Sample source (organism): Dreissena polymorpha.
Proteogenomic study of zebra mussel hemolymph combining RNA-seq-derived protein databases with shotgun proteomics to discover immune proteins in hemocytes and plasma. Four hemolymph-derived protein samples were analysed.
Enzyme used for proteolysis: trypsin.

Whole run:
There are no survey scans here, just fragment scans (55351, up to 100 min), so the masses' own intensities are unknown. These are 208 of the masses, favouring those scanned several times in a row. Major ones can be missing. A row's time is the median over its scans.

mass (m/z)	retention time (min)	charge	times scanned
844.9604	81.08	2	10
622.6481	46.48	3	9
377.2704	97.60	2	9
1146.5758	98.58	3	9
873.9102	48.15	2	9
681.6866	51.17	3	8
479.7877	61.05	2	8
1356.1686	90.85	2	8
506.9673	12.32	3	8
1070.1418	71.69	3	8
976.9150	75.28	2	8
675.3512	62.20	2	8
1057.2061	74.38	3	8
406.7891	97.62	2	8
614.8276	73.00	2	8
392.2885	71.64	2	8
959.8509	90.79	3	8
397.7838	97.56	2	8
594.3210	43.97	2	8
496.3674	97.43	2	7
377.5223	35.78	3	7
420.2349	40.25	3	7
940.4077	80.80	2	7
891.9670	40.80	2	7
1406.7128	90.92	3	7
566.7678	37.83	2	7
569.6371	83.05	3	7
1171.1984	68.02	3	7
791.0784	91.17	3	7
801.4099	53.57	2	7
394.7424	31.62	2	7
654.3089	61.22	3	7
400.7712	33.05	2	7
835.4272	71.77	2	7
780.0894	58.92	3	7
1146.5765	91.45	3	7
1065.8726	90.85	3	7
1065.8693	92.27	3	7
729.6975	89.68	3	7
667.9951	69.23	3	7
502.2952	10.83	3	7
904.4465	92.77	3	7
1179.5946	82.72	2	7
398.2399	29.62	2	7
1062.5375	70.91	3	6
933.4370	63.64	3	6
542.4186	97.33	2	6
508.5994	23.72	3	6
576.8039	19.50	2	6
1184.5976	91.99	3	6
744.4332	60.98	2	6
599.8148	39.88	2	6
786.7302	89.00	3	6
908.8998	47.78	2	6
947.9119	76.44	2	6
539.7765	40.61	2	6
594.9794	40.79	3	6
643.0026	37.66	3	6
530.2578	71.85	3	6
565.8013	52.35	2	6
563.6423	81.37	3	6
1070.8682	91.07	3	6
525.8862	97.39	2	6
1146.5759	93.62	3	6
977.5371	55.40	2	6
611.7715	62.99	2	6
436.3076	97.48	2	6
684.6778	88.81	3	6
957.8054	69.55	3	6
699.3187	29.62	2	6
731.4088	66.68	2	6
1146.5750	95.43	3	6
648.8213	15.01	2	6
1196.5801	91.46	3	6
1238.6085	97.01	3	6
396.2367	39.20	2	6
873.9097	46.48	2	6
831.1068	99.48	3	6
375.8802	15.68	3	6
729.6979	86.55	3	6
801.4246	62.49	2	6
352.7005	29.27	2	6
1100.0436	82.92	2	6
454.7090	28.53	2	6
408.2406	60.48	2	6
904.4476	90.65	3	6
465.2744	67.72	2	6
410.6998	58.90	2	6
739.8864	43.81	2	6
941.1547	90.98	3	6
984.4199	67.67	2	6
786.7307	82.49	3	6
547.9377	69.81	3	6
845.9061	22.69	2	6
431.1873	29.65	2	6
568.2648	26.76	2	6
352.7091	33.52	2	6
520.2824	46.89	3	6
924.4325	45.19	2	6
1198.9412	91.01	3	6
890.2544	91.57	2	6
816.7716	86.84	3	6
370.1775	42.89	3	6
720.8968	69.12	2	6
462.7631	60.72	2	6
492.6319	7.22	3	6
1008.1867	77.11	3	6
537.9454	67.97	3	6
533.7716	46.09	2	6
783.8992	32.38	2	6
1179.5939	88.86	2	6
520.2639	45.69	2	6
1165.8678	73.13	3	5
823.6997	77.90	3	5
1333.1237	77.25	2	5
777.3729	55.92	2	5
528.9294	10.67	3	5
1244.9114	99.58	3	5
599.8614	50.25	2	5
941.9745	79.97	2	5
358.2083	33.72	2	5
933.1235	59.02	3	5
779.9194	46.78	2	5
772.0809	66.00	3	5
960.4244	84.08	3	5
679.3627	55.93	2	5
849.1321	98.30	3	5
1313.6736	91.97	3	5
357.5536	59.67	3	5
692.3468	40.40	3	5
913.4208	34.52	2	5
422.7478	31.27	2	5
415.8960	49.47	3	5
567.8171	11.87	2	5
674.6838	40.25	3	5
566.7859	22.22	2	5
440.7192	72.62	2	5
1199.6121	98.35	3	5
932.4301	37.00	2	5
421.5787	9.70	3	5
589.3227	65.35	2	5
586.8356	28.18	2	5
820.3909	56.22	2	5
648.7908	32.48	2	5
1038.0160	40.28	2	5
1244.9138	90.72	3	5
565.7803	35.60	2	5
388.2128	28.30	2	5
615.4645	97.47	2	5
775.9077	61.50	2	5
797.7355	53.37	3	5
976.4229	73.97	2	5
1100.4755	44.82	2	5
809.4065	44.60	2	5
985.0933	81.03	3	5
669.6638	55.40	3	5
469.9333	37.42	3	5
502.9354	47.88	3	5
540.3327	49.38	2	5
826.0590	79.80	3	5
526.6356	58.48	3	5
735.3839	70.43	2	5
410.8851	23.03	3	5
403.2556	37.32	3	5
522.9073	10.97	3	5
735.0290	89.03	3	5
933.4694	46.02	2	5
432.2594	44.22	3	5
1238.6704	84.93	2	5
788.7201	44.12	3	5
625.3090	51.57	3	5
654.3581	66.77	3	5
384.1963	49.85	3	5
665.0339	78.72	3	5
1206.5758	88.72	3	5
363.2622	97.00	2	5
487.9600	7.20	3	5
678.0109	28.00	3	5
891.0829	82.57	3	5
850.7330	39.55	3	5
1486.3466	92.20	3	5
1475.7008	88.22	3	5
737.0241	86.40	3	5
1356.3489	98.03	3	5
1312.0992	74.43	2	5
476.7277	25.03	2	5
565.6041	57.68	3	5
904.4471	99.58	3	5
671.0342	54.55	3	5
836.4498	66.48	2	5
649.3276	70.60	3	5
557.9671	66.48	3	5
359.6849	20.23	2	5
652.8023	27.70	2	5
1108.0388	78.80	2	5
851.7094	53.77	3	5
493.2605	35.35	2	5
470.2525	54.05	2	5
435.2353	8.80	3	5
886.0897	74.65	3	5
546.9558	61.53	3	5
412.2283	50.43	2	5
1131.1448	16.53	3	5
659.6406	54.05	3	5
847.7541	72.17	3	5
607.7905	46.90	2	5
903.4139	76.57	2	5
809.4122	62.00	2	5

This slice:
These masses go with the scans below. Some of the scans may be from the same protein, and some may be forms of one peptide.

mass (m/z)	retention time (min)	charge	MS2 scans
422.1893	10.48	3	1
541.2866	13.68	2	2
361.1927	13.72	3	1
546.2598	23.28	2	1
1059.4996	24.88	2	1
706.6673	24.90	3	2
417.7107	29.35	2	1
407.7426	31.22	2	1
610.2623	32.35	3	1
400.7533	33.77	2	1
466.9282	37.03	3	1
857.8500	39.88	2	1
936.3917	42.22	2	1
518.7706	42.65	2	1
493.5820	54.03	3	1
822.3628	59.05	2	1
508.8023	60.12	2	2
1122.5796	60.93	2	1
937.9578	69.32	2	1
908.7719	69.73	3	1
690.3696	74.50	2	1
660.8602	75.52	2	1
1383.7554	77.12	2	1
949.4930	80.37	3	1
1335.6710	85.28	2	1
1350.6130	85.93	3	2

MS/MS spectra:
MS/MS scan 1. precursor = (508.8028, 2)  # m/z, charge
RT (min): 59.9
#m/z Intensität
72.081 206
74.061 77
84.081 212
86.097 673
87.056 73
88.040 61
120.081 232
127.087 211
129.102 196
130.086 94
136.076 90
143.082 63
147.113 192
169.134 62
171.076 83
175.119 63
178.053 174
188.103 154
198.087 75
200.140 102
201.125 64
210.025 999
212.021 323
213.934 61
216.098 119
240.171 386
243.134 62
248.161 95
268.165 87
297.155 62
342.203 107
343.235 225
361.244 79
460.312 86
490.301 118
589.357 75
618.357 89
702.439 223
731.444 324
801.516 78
Assignments:
- 147.113: y1
- 248.161: y2
- 361.244: y3
- 460.312: y4
- 589.357: y5
- 702.439: y6
- 801.516: y7
- 216.098: b2
- 129.102: y1-H2O
- 130.086: y1-NH3
- 343.235: y3-H2O
- 198.087: b2-H2O
- 297.155: b3-H2O
- 87.056: a1
- 188.103: a2
- 342.203: int VLE
- 72.081: V immonium
- 74.061: T immonium
- 84.081: K-NH3 immonium
- 86.097: L/I immonium
Best hit: NTVLEVLTK
How sure: high, 99%
Also possible: none

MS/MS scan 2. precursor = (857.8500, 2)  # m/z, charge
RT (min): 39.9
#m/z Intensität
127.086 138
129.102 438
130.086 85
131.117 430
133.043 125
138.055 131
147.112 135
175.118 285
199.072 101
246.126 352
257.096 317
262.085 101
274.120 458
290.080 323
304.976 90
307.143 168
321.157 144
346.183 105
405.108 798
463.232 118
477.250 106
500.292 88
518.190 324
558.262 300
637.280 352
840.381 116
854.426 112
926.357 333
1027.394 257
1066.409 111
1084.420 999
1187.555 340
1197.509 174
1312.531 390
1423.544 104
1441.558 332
Assignments:
- 147.112: y1
- 307.143: y2
- 463.232: y4
- 637.280: y5
- 926.357: y7
- 1027.394: y8
- 1084.420: y9
- 1197.509: y10
- 1312.531: y11
- 1441.558: y12
- 274.120: b2
- 518.190: b4
- 129.102: y1-H2O
- 130.086: y1-NH3
- 1066.409: y9-H2O
- 1423.544: y12-H2O
- 246.126: a2
- 262.085: int TC[Carbamidomethyl]
- 290.080: int C[Carbamidomethyl]E
- 405.108: int C[Carbamidomethyl]ED
- 133.043: C(cam) immonium
Best hit: IC[Carbamidomethyl]EDLGTC[Carbamidomethyl]EC[Propionamide]GVC[Carbamidomethyl]K
How sure: medium, 75%
Also possible: none

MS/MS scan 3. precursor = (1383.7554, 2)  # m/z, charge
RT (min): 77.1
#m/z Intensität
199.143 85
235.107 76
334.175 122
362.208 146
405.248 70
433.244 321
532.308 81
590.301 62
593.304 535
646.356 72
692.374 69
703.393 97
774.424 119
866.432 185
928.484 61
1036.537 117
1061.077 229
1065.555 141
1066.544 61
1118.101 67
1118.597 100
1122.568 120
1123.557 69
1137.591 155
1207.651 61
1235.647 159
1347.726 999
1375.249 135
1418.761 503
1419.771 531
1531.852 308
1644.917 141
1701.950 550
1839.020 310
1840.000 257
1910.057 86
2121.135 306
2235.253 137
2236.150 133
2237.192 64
Assignments:
- 593.304: y5
- 692.374: y6
- 866.432: y8
- 1036.537: y10
- 1137.591: y11
- 1347.726: y13
- 1418.761: y14
- 1531.852: y15
- 1644.917: y16
- 1701.950: y17
- 1839.020: y18
- 1910.057: y19
- 2121.135: y21
- 1061.077: y21 2+
- 1118.101: y22 2+
- 199.143: b2
- 362.208: b3
- 433.244: b4
- 532.308: b5
- 646.356: b6
- 928.484: b9
- 1065.555: b10
- 1122.568: b11
- 1235.647: b12
- 1419.771: b14
- 405.248: a4
- 1207.651: a12
- 1375.249: p-NH3 2+
- 235.107: int YA
- 334.175: int VYA
- 590.301: int PNAHGL
- 1118.597: y22 2+ iso1
Best hit: VVYAVNPNAHGLLAPITGISSVPSFSR
How sure: high, 99%
Also possible: none

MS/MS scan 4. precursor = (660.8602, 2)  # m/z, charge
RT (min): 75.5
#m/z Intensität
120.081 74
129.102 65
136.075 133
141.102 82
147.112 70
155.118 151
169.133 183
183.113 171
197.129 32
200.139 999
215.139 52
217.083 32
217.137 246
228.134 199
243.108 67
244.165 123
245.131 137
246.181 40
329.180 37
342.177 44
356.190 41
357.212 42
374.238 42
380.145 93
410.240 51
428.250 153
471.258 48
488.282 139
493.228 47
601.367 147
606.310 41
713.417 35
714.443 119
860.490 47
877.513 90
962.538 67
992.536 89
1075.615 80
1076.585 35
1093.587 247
Assignments:
- 147.112: y1
- 246.181: y2
- 374.238: y3
- 488.282: y4
- 601.367: y5
- 714.443: y6
- 877.513: y7
- 992.536: y8
- 1093.587: y9
- 228.134: b2
- 329.180: b3
- 129.102: y1-H2O
- 357.212: y3-NH3
- 471.258: y4-NH3
- 860.490: y7-NH3
- 200.139: a2
- 197.129: int IT-H2O
- 215.139: int IT
- 217.083: int TD
- 243.108: int NQ
- 342.177: int NQV
- 356.190: int LNQ
- 380.145: int TDY
- 493.228: int ITDY
- 136.075: Y immonium
Best hit: NITDYLLNQVK
How sure: high, 99%
Also possible: none

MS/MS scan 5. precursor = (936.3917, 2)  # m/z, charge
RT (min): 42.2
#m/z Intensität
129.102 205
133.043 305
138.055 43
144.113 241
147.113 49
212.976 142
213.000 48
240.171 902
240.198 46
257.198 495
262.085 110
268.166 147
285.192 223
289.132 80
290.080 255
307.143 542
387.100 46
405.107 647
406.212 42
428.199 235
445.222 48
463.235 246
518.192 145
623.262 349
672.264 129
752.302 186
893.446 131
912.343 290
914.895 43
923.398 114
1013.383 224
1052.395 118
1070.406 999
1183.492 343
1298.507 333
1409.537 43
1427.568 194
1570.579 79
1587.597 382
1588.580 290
Assignments:
- 147.113: y1
- 307.143: y2
- 406.212: y3
- 463.235: y4
- 623.262: y5
- 752.302: y6
- 912.343: y7
- 1013.383: y8
- 1070.406: y9
- 1183.492: y10
- 1298.507: y11
- 1427.568: y12
- 1587.597: y13
- 285.192: b2
- 445.222: b3
- 1409.537: b11
- 129.102: y1-H2O
- 289.132: y2-H2O
- 1052.395: y9-H2O
- 1570.579: y13-NH3
- 268.166: b2-NH3
- 428.199: b3-NH3
- 672.264: b5-NH3
- 144.113: a1
- 257.198: a2
- 262.085: int TC[Carbamidomethyl]
- 290.080: int C[Carbamidomethyl]E
- 387.100: int C[Carbamidomethyl]ED-H2O
- 405.107: int C[Carbamidomethyl]ED
- 518.192: int IC[Carbamidomethyl]ED
- 133.043: C(cam) immonium
Best hit: K[Carbamyl]IC[Carbamidomethyl]EDLGTC[Carbamidomethyl]EC[Carbamidomethyl]GVC[Carbamidomethyl]K
How sure: fairly high, 85%
Also possible: none

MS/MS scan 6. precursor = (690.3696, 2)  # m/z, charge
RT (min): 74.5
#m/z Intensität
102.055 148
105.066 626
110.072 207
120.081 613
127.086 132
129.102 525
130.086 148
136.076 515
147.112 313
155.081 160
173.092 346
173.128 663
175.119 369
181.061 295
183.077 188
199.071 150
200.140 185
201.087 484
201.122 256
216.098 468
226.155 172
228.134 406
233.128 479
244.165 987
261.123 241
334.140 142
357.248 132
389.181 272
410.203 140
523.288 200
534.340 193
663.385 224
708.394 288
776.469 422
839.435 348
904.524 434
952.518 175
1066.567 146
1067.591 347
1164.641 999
Assignments:
- 147.112: y1
- 244.165: y2
- 357.248: y3
- 708.394: y6
- 839.435: y7
- 952.518: y8
- 1066.567: y9
- 201.087: b2
- 129.102: y1-H2O
- 130.086: y1-NH3
- 226.155: y2-H2O
- 183.077: b2-H2O
- 410.203: b4-H2O
- 523.288: b5-H2O
- 102.055: a1
- 173.092: a2
- 136.076: Y immonium
Best hit: EALNLMSTYLPK
How sure: high, 99%
Also possible: none

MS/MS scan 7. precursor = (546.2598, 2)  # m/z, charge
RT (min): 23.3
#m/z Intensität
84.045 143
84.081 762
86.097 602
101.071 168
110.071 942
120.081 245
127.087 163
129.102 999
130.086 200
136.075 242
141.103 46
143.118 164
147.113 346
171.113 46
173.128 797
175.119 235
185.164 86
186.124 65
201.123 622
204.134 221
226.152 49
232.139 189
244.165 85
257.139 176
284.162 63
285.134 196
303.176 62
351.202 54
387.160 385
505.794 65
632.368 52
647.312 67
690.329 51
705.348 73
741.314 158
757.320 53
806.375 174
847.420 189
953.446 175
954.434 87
Assignments:
- 147.113: y1
- 204.134: y2
- 351.202: y3
- 705.348: y7
- 387.160: b3
- 741.314: b7
- 129.102: y1-H2O
- 130.086: y1-NH3
- 186.124: y2-H2O
- 84.045: E-H2O immonium
- 84.081: K-NH3 immonium
- 120.081: F immonium
Best hit: RDDPEGAFGK
How sure: medium, 80%
Also possible: none

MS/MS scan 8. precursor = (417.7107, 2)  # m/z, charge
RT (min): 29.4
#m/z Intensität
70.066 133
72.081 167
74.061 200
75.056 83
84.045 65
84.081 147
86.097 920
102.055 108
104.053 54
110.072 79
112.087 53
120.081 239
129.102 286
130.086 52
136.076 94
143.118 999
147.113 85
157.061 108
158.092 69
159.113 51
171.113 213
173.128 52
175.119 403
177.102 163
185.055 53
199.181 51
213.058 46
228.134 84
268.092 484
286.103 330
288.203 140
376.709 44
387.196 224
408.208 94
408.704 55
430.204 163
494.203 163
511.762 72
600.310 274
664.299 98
Assignments:
- 175.119: y1
- 494.203: y4
- 171.113: b2
- 228.134: b3
- 158.092: y1-NH3
- 430.204: y4-CH4SO
- 600.310: y6-CH4SO
- 143.118: a2
- 408.704: p-H2O 2+
- 86.097: L/I immonium
- 104.053: M immonium
- 112.087: R-NH3 immonium
Best hit: GIGIGM[Oxidation]DR
How sure: fairly high, 95%
Also possible: none

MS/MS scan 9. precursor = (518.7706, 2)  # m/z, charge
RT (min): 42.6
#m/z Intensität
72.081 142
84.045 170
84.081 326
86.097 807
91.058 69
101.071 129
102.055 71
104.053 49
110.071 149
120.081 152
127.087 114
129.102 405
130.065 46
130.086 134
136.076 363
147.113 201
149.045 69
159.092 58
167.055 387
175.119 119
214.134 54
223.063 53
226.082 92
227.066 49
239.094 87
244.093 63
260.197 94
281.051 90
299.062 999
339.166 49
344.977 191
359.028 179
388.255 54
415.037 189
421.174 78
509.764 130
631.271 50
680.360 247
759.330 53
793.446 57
Assignments:
- 147.113: y1
- 260.197: y2
- 388.255: y3
- 680.360: y5
- 793.446: y6
- 244.093: b2
- 129.102: y1-H2O
- 130.086: y1-NH3
- 226.082: b2-H2O
- 227.066: b2-NH3
- 339.166: b3-H2O
- 631.271: b5-H2O
- 759.330: b6-H2O
- 101.071: a1
- 509.764: p-H2O 2+
- 421.174: int YEQ
- 84.045: E-H2O immonium
- 84.081: K-NH3 immonium
- 86.097: L/I immonium
- 102.055: E immonium
- 136.076: Y immonium
Best hit: QDIYEQLK
How sure: high, 99%
Also possible: none

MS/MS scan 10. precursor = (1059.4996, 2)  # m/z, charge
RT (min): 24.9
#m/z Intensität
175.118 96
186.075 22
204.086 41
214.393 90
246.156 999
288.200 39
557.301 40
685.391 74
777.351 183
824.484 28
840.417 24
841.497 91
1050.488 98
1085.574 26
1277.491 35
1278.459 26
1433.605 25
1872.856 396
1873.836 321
Assignments:
- 175.118: y1
- 246.156: y2
- 557.301: y5
- 685.391: y6
- 841.497: y7
- 1085.574: y9
- 1277.491: b12
- 1433.605: b13
- 1872.856: b17
- 824.484: y7-NH3
- 1050.488: p-H2O 2+
Best hit: LC[Carbamidomethyl]VGNTEGSDEDRKPVDAR
How sure: fairly high, 90%
Also possible: none

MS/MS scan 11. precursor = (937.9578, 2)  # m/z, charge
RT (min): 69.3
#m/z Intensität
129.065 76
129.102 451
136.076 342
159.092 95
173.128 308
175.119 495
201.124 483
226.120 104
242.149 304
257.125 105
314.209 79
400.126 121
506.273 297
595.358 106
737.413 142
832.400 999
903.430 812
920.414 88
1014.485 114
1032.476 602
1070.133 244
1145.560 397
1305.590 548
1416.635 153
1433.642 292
Assignments:
- 175.119: y1
- 506.273: y4
- 832.400: y7
- 903.430: y8
- 1032.476: y9
- 1145.560: y10
- 1305.590: y11
- 1433.642: y12
- 201.124: b2
- 314.209: b3
- 1014.485: y9-H2O
- 1416.635: y12-NH3
- 173.128: a2
- 242.149: int LQ
- 257.125: int QQ
Best hit: SLLQQC[Carbamidomethyl]LEAPNDSMLR
How sure: high, 99%
Also possible: none

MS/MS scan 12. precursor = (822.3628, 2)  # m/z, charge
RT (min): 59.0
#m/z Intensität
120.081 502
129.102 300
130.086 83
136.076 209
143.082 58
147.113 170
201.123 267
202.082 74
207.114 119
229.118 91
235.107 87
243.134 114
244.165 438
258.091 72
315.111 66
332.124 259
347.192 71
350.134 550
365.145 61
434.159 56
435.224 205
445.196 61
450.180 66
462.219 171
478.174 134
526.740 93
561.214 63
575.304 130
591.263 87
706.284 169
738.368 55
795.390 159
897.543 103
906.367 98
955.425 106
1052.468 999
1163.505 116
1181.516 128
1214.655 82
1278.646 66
Assignments:
- 147.113: y1
- 347.192: y3
- 462.219: y4
- 575.304: y5
- 738.368: y6
- 795.390: y7
- 955.425: y8
- 1052.468: y9
- 526.740: y9 2+
- 1181.516: y10
- 591.263: y10 2+
- 235.107: b2
- 350.134: b3
- 906.367: b8
- 129.102: y1-H2O
- 130.086: y1-NH3
- 445.196: y4-NH3
- 1163.505: y10-H2O
- 332.124: b3-H2O
- 207.114: a2
- 201.123: int DI-CO
- 229.118: int DI
- 243.134: int IE
- 258.091: int PC[Carbamidomethyl]
- 315.111: int PC[Carbamidomethyl]G
- 478.174: int PC[Carbamidomethyl]GY
- 706.284: int PC[Carbamidomethyl]GYID
- 120.081: F immonium
- 136.076: Y immonium
Best hit: FSDIEPC[Carbamidomethyl]GYIDAEK
How sure: fairly high, 90%
Also possible: none

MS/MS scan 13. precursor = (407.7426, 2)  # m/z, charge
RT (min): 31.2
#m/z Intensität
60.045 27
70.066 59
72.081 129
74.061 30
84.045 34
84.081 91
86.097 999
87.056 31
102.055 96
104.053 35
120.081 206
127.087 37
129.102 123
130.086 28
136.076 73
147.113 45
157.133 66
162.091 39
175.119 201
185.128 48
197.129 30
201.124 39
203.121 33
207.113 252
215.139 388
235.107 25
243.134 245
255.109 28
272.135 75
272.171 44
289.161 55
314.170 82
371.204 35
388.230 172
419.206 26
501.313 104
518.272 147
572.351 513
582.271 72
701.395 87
Assignments:
- 175.119: y1
- 289.161: y2
- 388.230: y3
- 501.313: y4
- 572.351: y5
- 701.395: y6
- 243.134: b2
- 314.170: b3
- 272.135: y2-NH3
- 371.204: y3-NH3
- 215.139: a2
- 157.133: int AI-CO
- 185.128: int AI
- 72.081: V immonium
- 84.045: E-H2O immonium
- 86.097: L/I immonium
- 87.056: N immonium
- 102.055: E immonium
Best hit: LEAIVNR
How sure: high, 99%
Also possible: none

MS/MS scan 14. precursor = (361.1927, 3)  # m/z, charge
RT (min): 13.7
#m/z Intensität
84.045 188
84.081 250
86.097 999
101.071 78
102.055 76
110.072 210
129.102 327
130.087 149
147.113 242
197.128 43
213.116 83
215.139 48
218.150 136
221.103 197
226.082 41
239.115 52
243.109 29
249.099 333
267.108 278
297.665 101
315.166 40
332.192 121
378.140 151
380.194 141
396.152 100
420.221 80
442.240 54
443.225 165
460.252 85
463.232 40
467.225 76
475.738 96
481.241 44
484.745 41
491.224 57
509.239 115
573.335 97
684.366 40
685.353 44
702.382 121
Assignments:
- 147.113: y1
- 218.150: y2
- 332.192: y3
- 460.252: y4
- 573.335: y5
- 702.382: y6
- 420.221: y7 2+
- 484.745: y8 2+
- 380.194: b3
- 509.239: b4
- 129.102: y1-H2O
- 130.087: y1-NH3
- 315.166: y3-NH3
- 442.240: y4-H2O
- 443.225: y4-NH3
- 684.366: y6-H2O
- 685.353: y6-NH3
- 475.738: y8-H2O 2+
- 491.224: b4-H2O
- 215.139: a2
- 481.241: a4
- 239.115: int EH-CO
- 243.109: int QN
- 249.099: int EH-H2O
- 267.108: int EH
- 378.140: int EHE-H2O
- 396.152: int EHE
- 84.045: E-H2O immonium
- 84.081: K-NH3 immonium
- 86.097: L/I immonium
- 101.071: Q immonium
- 102.055: E immonium
- 110.072: H immonium
Best hit: LEHEIQNAK
How sure: high, 99%
Also possible: none

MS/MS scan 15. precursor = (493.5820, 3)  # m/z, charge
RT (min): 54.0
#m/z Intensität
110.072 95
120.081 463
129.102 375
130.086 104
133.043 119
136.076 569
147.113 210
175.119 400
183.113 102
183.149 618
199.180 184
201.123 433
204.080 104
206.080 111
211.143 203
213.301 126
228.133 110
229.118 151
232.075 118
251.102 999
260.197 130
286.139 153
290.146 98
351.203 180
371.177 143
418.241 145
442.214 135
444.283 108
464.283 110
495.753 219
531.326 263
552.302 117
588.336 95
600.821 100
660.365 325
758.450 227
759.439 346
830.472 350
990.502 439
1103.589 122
Assignments:
- 175.119: y1
- 290.146: y2
- 418.241: y3
- 531.326: y4
- 660.365: y5
- 759.439: y6
- 830.472: y7
- 990.502: y8
- 495.753: y8 2+
- 1103.589: y9
- 552.302: y9 2+
- 600.821: y10 2+
- 251.102: a2
- 183.149: int PL-CO
- 201.123: int VE-CO
- 204.080: int C[Carbamidomethyl]A-CO
- 211.143: int PL
- 229.118: int VE
- 232.075: int C[Carbamidomethyl]A
- 371.177: int PLC[Carbamidomethyl]
- 442.214: int PLC[Carbamidomethyl]A
- 133.043: C(cam) immonium
- 136.076: Y immonium
Best hit: DYPLC[Carbamidomethyl]AVELKDR
How sure: high, 99%
Also possible: none

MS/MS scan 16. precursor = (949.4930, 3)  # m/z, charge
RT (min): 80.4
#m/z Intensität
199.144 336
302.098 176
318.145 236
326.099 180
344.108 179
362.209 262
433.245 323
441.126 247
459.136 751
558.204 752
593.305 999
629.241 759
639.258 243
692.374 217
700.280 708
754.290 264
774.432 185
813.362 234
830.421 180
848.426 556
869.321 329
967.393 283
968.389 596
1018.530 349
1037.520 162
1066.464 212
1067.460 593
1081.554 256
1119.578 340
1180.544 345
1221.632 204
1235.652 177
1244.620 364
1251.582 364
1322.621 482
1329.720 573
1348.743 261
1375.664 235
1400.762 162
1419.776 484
Assignments:
- 593.305: y5
- 692.374: y6
- 199.144: b2
- 362.209: b3
- 433.245: b4
- 1235.652: b12
- 1348.743: b13
- 1419.776: b14
- 848.426: y8-H3PO4
- 1018.530: y10-H3PO4
- 1119.578: y11-H3PO4
- 1329.720: y13-H3PO4
- 1400.762: y14-H3PO4
Best hit: VVYAVNPNAHGLLAPITGIS[Phospho]SVPSFSR
How sure: low, 45%
Also possible: VVYAVNPNAHGLLAPITGISS[Phospho]VPSFSR (low, 40%)
Positional isomers that this scan does not fully resolve.

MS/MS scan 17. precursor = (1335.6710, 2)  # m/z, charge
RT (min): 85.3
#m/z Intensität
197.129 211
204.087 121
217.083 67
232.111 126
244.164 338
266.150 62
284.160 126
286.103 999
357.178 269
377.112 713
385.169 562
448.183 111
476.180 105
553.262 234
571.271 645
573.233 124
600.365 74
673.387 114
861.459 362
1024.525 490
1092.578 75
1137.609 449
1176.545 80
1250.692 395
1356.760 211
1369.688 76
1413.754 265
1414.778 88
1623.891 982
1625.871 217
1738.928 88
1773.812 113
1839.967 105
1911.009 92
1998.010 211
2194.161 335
Assignments:
- 244.164: y2
- 673.387: y7
- 861.459: y9
- 1024.525: y10
- 1137.609: y11
- 1250.692: y12
- 1413.754: y13
- 1623.891: y15
- 1738.928: y16
- 1839.967: y17
- 1911.009: y18
- 1998.010: y19
- 2194.161: y21
- 217.083: b2
- 377.112: b3
- 476.180: b4
- 573.233: b5
- 448.183: a4
- 197.129: int VP
- 266.150: int PVS-H2O
- 284.160: int PVS
- 385.169: int ATDP
- 571.271: int PVSATD
Best hit: TDC[Carbamidomethyl]VPVSATDPLYLLYTSGTTGLPK isolated at M+1
How sure: high, 99%
Also possible: none

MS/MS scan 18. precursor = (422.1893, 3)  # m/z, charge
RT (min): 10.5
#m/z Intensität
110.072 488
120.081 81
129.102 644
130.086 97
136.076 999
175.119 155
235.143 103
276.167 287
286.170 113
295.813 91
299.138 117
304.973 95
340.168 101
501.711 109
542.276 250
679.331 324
Assignments:
- 175.119: y1
- 276.167: y2
- 542.276: y4
- 679.331: y5
- 340.168: y5 2+
- 501.711: y7 2+
- 235.143: a2
- 110.072: H immonium
- 136.076: Y immonium
Best hit: VYYC[Carbamidomethyl]HHETR
How sure: high, 99%
Also possible: none

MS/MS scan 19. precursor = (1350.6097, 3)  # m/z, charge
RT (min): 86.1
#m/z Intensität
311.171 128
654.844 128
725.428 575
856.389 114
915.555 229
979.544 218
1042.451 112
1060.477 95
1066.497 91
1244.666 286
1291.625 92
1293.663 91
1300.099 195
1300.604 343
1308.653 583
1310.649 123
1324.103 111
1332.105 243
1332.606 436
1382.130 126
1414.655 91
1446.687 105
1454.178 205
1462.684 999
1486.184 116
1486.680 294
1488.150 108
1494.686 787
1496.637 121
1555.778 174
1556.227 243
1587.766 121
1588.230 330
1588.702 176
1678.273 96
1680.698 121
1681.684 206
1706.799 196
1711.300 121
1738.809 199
Assignments: no ion series assigned
Best hit: no reliable match

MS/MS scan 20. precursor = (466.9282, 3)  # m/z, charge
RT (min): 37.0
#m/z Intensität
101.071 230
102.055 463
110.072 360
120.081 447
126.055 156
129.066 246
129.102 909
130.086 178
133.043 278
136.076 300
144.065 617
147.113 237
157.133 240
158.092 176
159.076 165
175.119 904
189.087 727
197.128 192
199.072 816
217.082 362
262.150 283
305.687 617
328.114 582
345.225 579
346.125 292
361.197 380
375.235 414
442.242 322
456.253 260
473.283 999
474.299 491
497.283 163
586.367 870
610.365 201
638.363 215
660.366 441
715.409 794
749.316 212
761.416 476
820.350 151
Assignments:
- 175.119: y1
- 262.150: y2
- 375.235: y3
- 474.299: y4
- 660.366: y6
- 761.416: y7
- 442.242: b4
- 638.363: b6
- 158.092: y1-NH3
- 610.365: a6
- 102.055: E immonium
Best hit: LGRDPVTGEVISR
How sure: high, 99%
Also possible: none
Likely interfering peptide: DTEIQGLR (2+, m/z 466.25): b2 217.082, y3 345.225, b3 346.125, y4 473.283, y5 586.367, y6 715.409

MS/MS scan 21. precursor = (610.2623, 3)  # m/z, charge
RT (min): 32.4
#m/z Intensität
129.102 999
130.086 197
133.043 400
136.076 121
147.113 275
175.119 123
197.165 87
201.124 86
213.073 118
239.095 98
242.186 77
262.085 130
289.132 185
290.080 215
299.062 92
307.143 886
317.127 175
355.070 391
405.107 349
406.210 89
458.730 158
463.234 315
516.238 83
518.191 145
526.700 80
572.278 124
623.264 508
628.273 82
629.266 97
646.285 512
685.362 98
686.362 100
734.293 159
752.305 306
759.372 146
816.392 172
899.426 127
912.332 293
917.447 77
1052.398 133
Relative to scan 5, the neutral mass is about 43.00 Da lighter. The peaks in common include scan 5's y1, y2, y3, y4, y5, y6 and y7. Shifted by that mass: that scan's b2 to 242.186.
Assignments:
- 147.113: y1
- 307.143: y2
- 406.210: y3
- 463.234: y4
- 623.264: y5
- 752.305: y6
- 912.332: y7
- 242.186: b2
- 646.285: b5
- 759.372: b6
- 816.392: b7
- 917.447: b8
- 129.102: y1-H2O
- 130.086: y1-NH3
- 289.132: y2-H2O
- 734.293: y6-H2O
- 1052.398: y9-H2O
- 526.700: y9-H2O 2+
- 628.273: b5-H2O
- 629.266: b5-NH3
- 899.426: b8-H2O
- 262.085: int TC[Carbamidomethyl]
- 290.080: int C[Carbamidomethyl]E
- 317.127: int C[Carbamidomethyl]GV
- 405.107: int C[Carbamidomethyl]ED
- 518.191: int IC[Carbamidomethyl]ED
- 133.043: C(cam) immonium
Best hit: KIC[Carbamidomethyl]EDLGTC[Carbamidomethyl]EC[Carbamidomethyl]GVC[Carbamidomethyl]K
How sure: high, 99%
Also possible: none

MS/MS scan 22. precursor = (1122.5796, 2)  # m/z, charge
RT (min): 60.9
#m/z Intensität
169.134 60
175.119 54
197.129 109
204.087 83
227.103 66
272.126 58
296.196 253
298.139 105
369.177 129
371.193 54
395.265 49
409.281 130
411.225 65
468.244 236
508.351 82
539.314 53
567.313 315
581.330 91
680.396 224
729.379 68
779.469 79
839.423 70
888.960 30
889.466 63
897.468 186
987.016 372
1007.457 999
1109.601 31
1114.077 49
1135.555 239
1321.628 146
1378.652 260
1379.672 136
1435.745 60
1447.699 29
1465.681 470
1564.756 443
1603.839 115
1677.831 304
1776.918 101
Assignments:
- 175.119: y1
- 1007.457: y10
- 1135.555: y11
- 1321.628: y12
- 1378.652: y13
- 1465.681: y14
- 1564.756: y15
- 1677.831: y16
- 839.423: y16 2+
- 1776.918: y17
- 888.960: y17 2+
- 987.016: y19 2+
- 272.126: b3
- 369.177: b4
- 468.244: b5
- 567.313: b6
- 680.396: b7
- 779.469: b8
- 1109.601: b11
- 1114.077: p-NH3 2+
- 169.134: int PV-CO
- 197.129: int PV
- 296.196: int PVV
- 409.281: int PVVI
- 411.225: int DPVV
- 508.351: int PVVIV
Best hit: VGDPVVIVSGWKPGSGSTNTMR
How sure: high, 99%
Also possible: none

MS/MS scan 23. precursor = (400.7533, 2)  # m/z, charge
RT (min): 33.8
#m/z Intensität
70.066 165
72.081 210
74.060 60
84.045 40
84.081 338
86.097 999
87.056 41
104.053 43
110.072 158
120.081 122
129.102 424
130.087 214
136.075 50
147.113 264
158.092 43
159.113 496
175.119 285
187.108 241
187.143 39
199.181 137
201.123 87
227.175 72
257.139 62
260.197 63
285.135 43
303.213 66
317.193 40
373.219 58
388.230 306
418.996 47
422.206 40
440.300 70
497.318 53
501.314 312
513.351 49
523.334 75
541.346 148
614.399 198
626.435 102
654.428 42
Assignments:
- 175.119: y1
- 317.193: y3
- 388.230: y4
- 501.314: y5
- 614.399: y6
- 187.108: b2
- 158.092: y1-NH3
- 159.113: a2
- 199.181: int II-CO
- 227.175: int II
- 72.081: V immonium
- 86.097: L/I immonium
Best hit: SVIIAAAR
How sure: high, 99%
Also possible: none

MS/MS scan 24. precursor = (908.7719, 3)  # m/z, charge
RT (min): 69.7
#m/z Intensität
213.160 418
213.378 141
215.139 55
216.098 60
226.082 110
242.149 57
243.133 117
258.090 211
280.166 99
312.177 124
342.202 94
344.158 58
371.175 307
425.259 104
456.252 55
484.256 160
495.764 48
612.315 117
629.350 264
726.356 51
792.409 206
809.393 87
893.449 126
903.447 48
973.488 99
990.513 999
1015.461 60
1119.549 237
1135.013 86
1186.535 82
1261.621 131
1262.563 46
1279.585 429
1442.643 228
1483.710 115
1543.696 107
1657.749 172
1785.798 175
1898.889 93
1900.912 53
Assignments:
- 312.177: y2
- 425.259: y3
- 629.350: y5
- 792.409: y6
- 893.449: y7
- 990.513: y8
- 495.764: y8 2+
- 1119.549: y9
- 1279.585: y10
- 1442.643: y11
- 1543.696: y12
- 1657.749: y13
- 1785.798: y14
- 1898.889: y15
- 1135.013: y18 2+
- 213.160: b2
- 342.202: b3
- 456.252: b4
- 612.315: y5-NH3
- 973.488: y8-NH3
- 1262.563: y10-NH3
- 809.393: b7-NH3
- 215.139: int LE-CO
- 216.098: int NT
- 242.149: int IQ
- 243.133: int LE
- 258.090: int PC[Carbamidomethyl]
- 344.158: int QNT
- 371.175: int PC[Carbamidomethyl]L
- 484.256: int PC[Carbamidomethyl]LI
- 726.356: int PC[Carbamidomethyl]LIQN
Best hit: VLENPC[Carbamidomethyl]LIQNTYC[Carbamidomethyl]EPTYGFIHR
How sure: high, 99%
Also possible: none

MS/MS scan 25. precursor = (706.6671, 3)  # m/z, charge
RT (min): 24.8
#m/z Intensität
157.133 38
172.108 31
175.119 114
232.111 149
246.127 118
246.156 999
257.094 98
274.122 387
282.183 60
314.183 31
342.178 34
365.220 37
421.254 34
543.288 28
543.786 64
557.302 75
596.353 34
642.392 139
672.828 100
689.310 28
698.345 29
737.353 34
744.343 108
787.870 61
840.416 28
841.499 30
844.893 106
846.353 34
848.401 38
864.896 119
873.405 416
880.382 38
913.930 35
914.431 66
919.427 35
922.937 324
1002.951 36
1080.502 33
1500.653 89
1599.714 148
Same neutral mass as scan 10, in a different charge state and at about the same time. Shared peaks include that scan's y1, y2, y5 and y7.
Assignments:
- 175.119: y1
- 246.156: y2
- 557.302: y5
- 841.499: y7
- 421.254: y7 2+
- 543.288: y9 2+
- 672.828: y12 2+
- 737.353: y13 2+
- 787.870: y14 2+
- 844.893: y15 2+
- 873.405: y16 2+
- 922.937: y17 2+
- 1002.951: y18 2+
- 274.122: b2
- 864.896: y16-NH3 2+
- 913.930: y17-H2O 2+
- 914.431: y17-NH3 2+
- 246.127: a2
Best hit: LC[Carbamidomethyl]VGNTEGSDEDRKPVDAR
How sure: high, 99%
Also possible: none

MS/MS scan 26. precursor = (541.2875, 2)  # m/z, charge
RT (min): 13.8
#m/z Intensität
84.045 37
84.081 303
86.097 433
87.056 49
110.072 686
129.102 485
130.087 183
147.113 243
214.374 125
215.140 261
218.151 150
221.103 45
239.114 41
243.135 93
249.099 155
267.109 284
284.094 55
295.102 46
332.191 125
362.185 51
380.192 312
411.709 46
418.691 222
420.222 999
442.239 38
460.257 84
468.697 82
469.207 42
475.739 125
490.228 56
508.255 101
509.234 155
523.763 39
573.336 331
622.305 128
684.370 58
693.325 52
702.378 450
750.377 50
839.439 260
Same neutral mass as scan 14, in a different charge state and at about the same time. Recurring here: scan 14's b4, y1, y2, y3, y4, y5, y6 and y7 2+.
Assignments:
- 147.113: y1
- 218.151: y2
- 332.191: y3
- 460.257: y4
- 573.336: y5
- 702.378: y6
- 839.439: y7
- 420.222: y7 2+
- 243.135: b2
- 380.192: b3
- 509.234: b4
- 750.377: b6
- 129.102: y1-H2O
- 130.087: y1-NH3
- 442.239: y4-H2O
- 684.370: y6-H2O
- 411.709: y7-NH3 2+
- 475.739: y8-H2O 2+
- 362.185: b3-H2O
- 215.140: a2
- 239.114: int EH-CO
- 249.099: int EH-H2O
- 267.109: int EH
- 508.255: int HEIQ
- 84.045: E-H2O immonium
- 84.081: K-NH3 immonium
- 86.097: L/I immonium
- 87.056: N immonium
- 110.072: H immonium
Best hit: LEHEIQNAK
How sure: high, 99%
Also possible: none

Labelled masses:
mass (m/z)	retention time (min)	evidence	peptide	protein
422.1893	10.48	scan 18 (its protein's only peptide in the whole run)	VYYC[Carbamidomethyl]HHETR	E3 ubiquitin-protein ligase (A0A9D4KBZ7) (rests on one peptide)
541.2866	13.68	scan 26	LEHEIQNAK	Integrin beta (A0A9D4HFH2)
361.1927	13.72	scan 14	LEHEIQNAK	Integrin beta (A0A9D4HFH2)
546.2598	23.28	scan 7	RDDPEGAFGK (uncertain)	Acyl-CoA synthetase short-chain family member 3, mitochondrial (A0A9D4MUK6), if the peptide is right
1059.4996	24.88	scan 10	LC[Carbamidomethyl]VGNTEGSDEDRKPVDAR	26S proteasome non-ATPase regulatory subunit 1/RPN2 N-terminal domain-containing protein (A0A9D4G390)
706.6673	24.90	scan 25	LC[Carbamidomethyl]VGNTEGSDEDRKPVDAR	26S proteasome non-ATPase regulatory subunit 1/RPN2 N-terminal domain-containing protein (A0A9D4G390)
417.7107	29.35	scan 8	GIGIGM[Oxidation]DR	Pyruvate kinase (A0A9D4I507)
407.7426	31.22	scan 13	LEAIVNR	26S proteasome non-ATPase regulatory subunit 1/RPN2 N-terminal domain-containing protein (A0A9D4G390)
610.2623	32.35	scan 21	KIC[Carbamidomethyl]EDLGTC[Carbamidomethyl]EC[Carbamidomethyl]GVC[Carbamidomethyl]K	Integrin beta (A0A9D4HFH2)
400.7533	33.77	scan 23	SVIIAAAR	Nicastrin (A0A9D4MKG8)
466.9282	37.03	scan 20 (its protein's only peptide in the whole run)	LGRDPVTGEVISR	PH domain-containing protein (A0A9D4SAQ1) (rests on one peptide)
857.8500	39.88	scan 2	IC[Carbamidomethyl]EDLGTC[Carbamidomethyl]EC[Propionamide]GVC[Carbamidomethyl]K (uncertain)	Integrin beta (A0A9D4HFH2), if the peptide is right
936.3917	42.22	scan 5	K[Carbamyl]IC[Carbamidomethyl]EDLGTC[Carbamidomethyl]EC[Carbamidomethyl]GVC[Carbamidomethyl]K	Integrin beta (A0A9D4HFH2)
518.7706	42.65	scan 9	QDIYEQLK	26S proteasome non-ATPase regulatory subunit 1/RPN2 N-terminal domain-containing protein (A0A9D4G390)
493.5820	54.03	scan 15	DYPLC[Carbamidomethyl]AVELKDR	Nicastrin (A0A9D4MKG8)
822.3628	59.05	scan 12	FSDIEPC[Carbamidomethyl]GYIDAEK	Integrin beta (A0A9D4HFH2)
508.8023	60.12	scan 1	NTVLEVLTK	26S proteasome non-ATPase regulatory subunit 1/RPN2 N-terminal domain-containing protein (A0A9D4G390)
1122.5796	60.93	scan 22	VGDPVVIVSGWKPGSGSTNTMR	Pyruvate kinase (A0A9D4I507)
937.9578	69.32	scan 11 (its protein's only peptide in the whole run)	SLLQQC[Carbamidomethyl]LEAPNDSMLR	Forkhead box protein O (A0A9D4CQC4) (rests on one peptide)
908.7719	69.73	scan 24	VLENPC[Carbamidomethyl]LIQNTYC[Carbamidomethyl]EPTYGFIHR	Integrin beta (A0A9D4HFH2)
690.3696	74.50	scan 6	EALNLMSTYLPK	26S proteasome non-ATPase regulatory subunit 1/RPN2 N-terminal domain-containing protein (A0A9D4G390)
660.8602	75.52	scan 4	NITDYLLNQVK	26S proteasome non-ATPase regulatory subunit 1/RPN2 N-terminal domain-containing protein (A0A9D4G390)
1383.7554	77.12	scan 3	VVYAVNPNAHGLLAPITGISSVPSFSR	Pyruvate kinase (A0A9D4I507)
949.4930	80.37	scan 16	VVYAVNPNAHGLLAPITGIS[Phospho]SVPSFSR (site uncertain)	Pyruvate kinase (A0A9D4I507)
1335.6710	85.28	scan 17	TDC[Carbamidomethyl]VPVSATDPLYLLYTSGTTGLPK isolated at M+1	Acyl-CoA synthetase short-chain family member 3, mitochondrial (A0A9D4MUK6)
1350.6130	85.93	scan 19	unknown	-

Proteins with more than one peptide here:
- Scans 1, 4, 6, 9, 10, 13 and 25: 6 peptides of 26S proteasome non-ATPase regulatory subunit 1/RPN2 N-terminal domain-containing protein (DPMN_138149, A0A9D4G390). These scans cover residues 112-137, 196-204, 434-445, 472-482 and 507-514 of its 622 residues.
- Scans 3, 8, 16 and 22: 3 peptides of Pyruvate kinase (DPMN_181123, A0A9D4I507). These scans cover residues 545-552 and 557-605 of its 630 residues.
- Scans 5, 12, 14, 21, 24 and 26: 4 peptides of Integrin beta (DPMN_058426, A0A9D4HFH2). These scans cover residues 188-209, 530-544, 681-694 and 761-769 of its 795 residues. Scan 2 may belong here too.
- Scans 15 and 23: 2 peptides of Nicastrin (DPMN_001821, A0A9D4MKG8). These scans cover residues 156-167 and 218-225 of its 682 residues.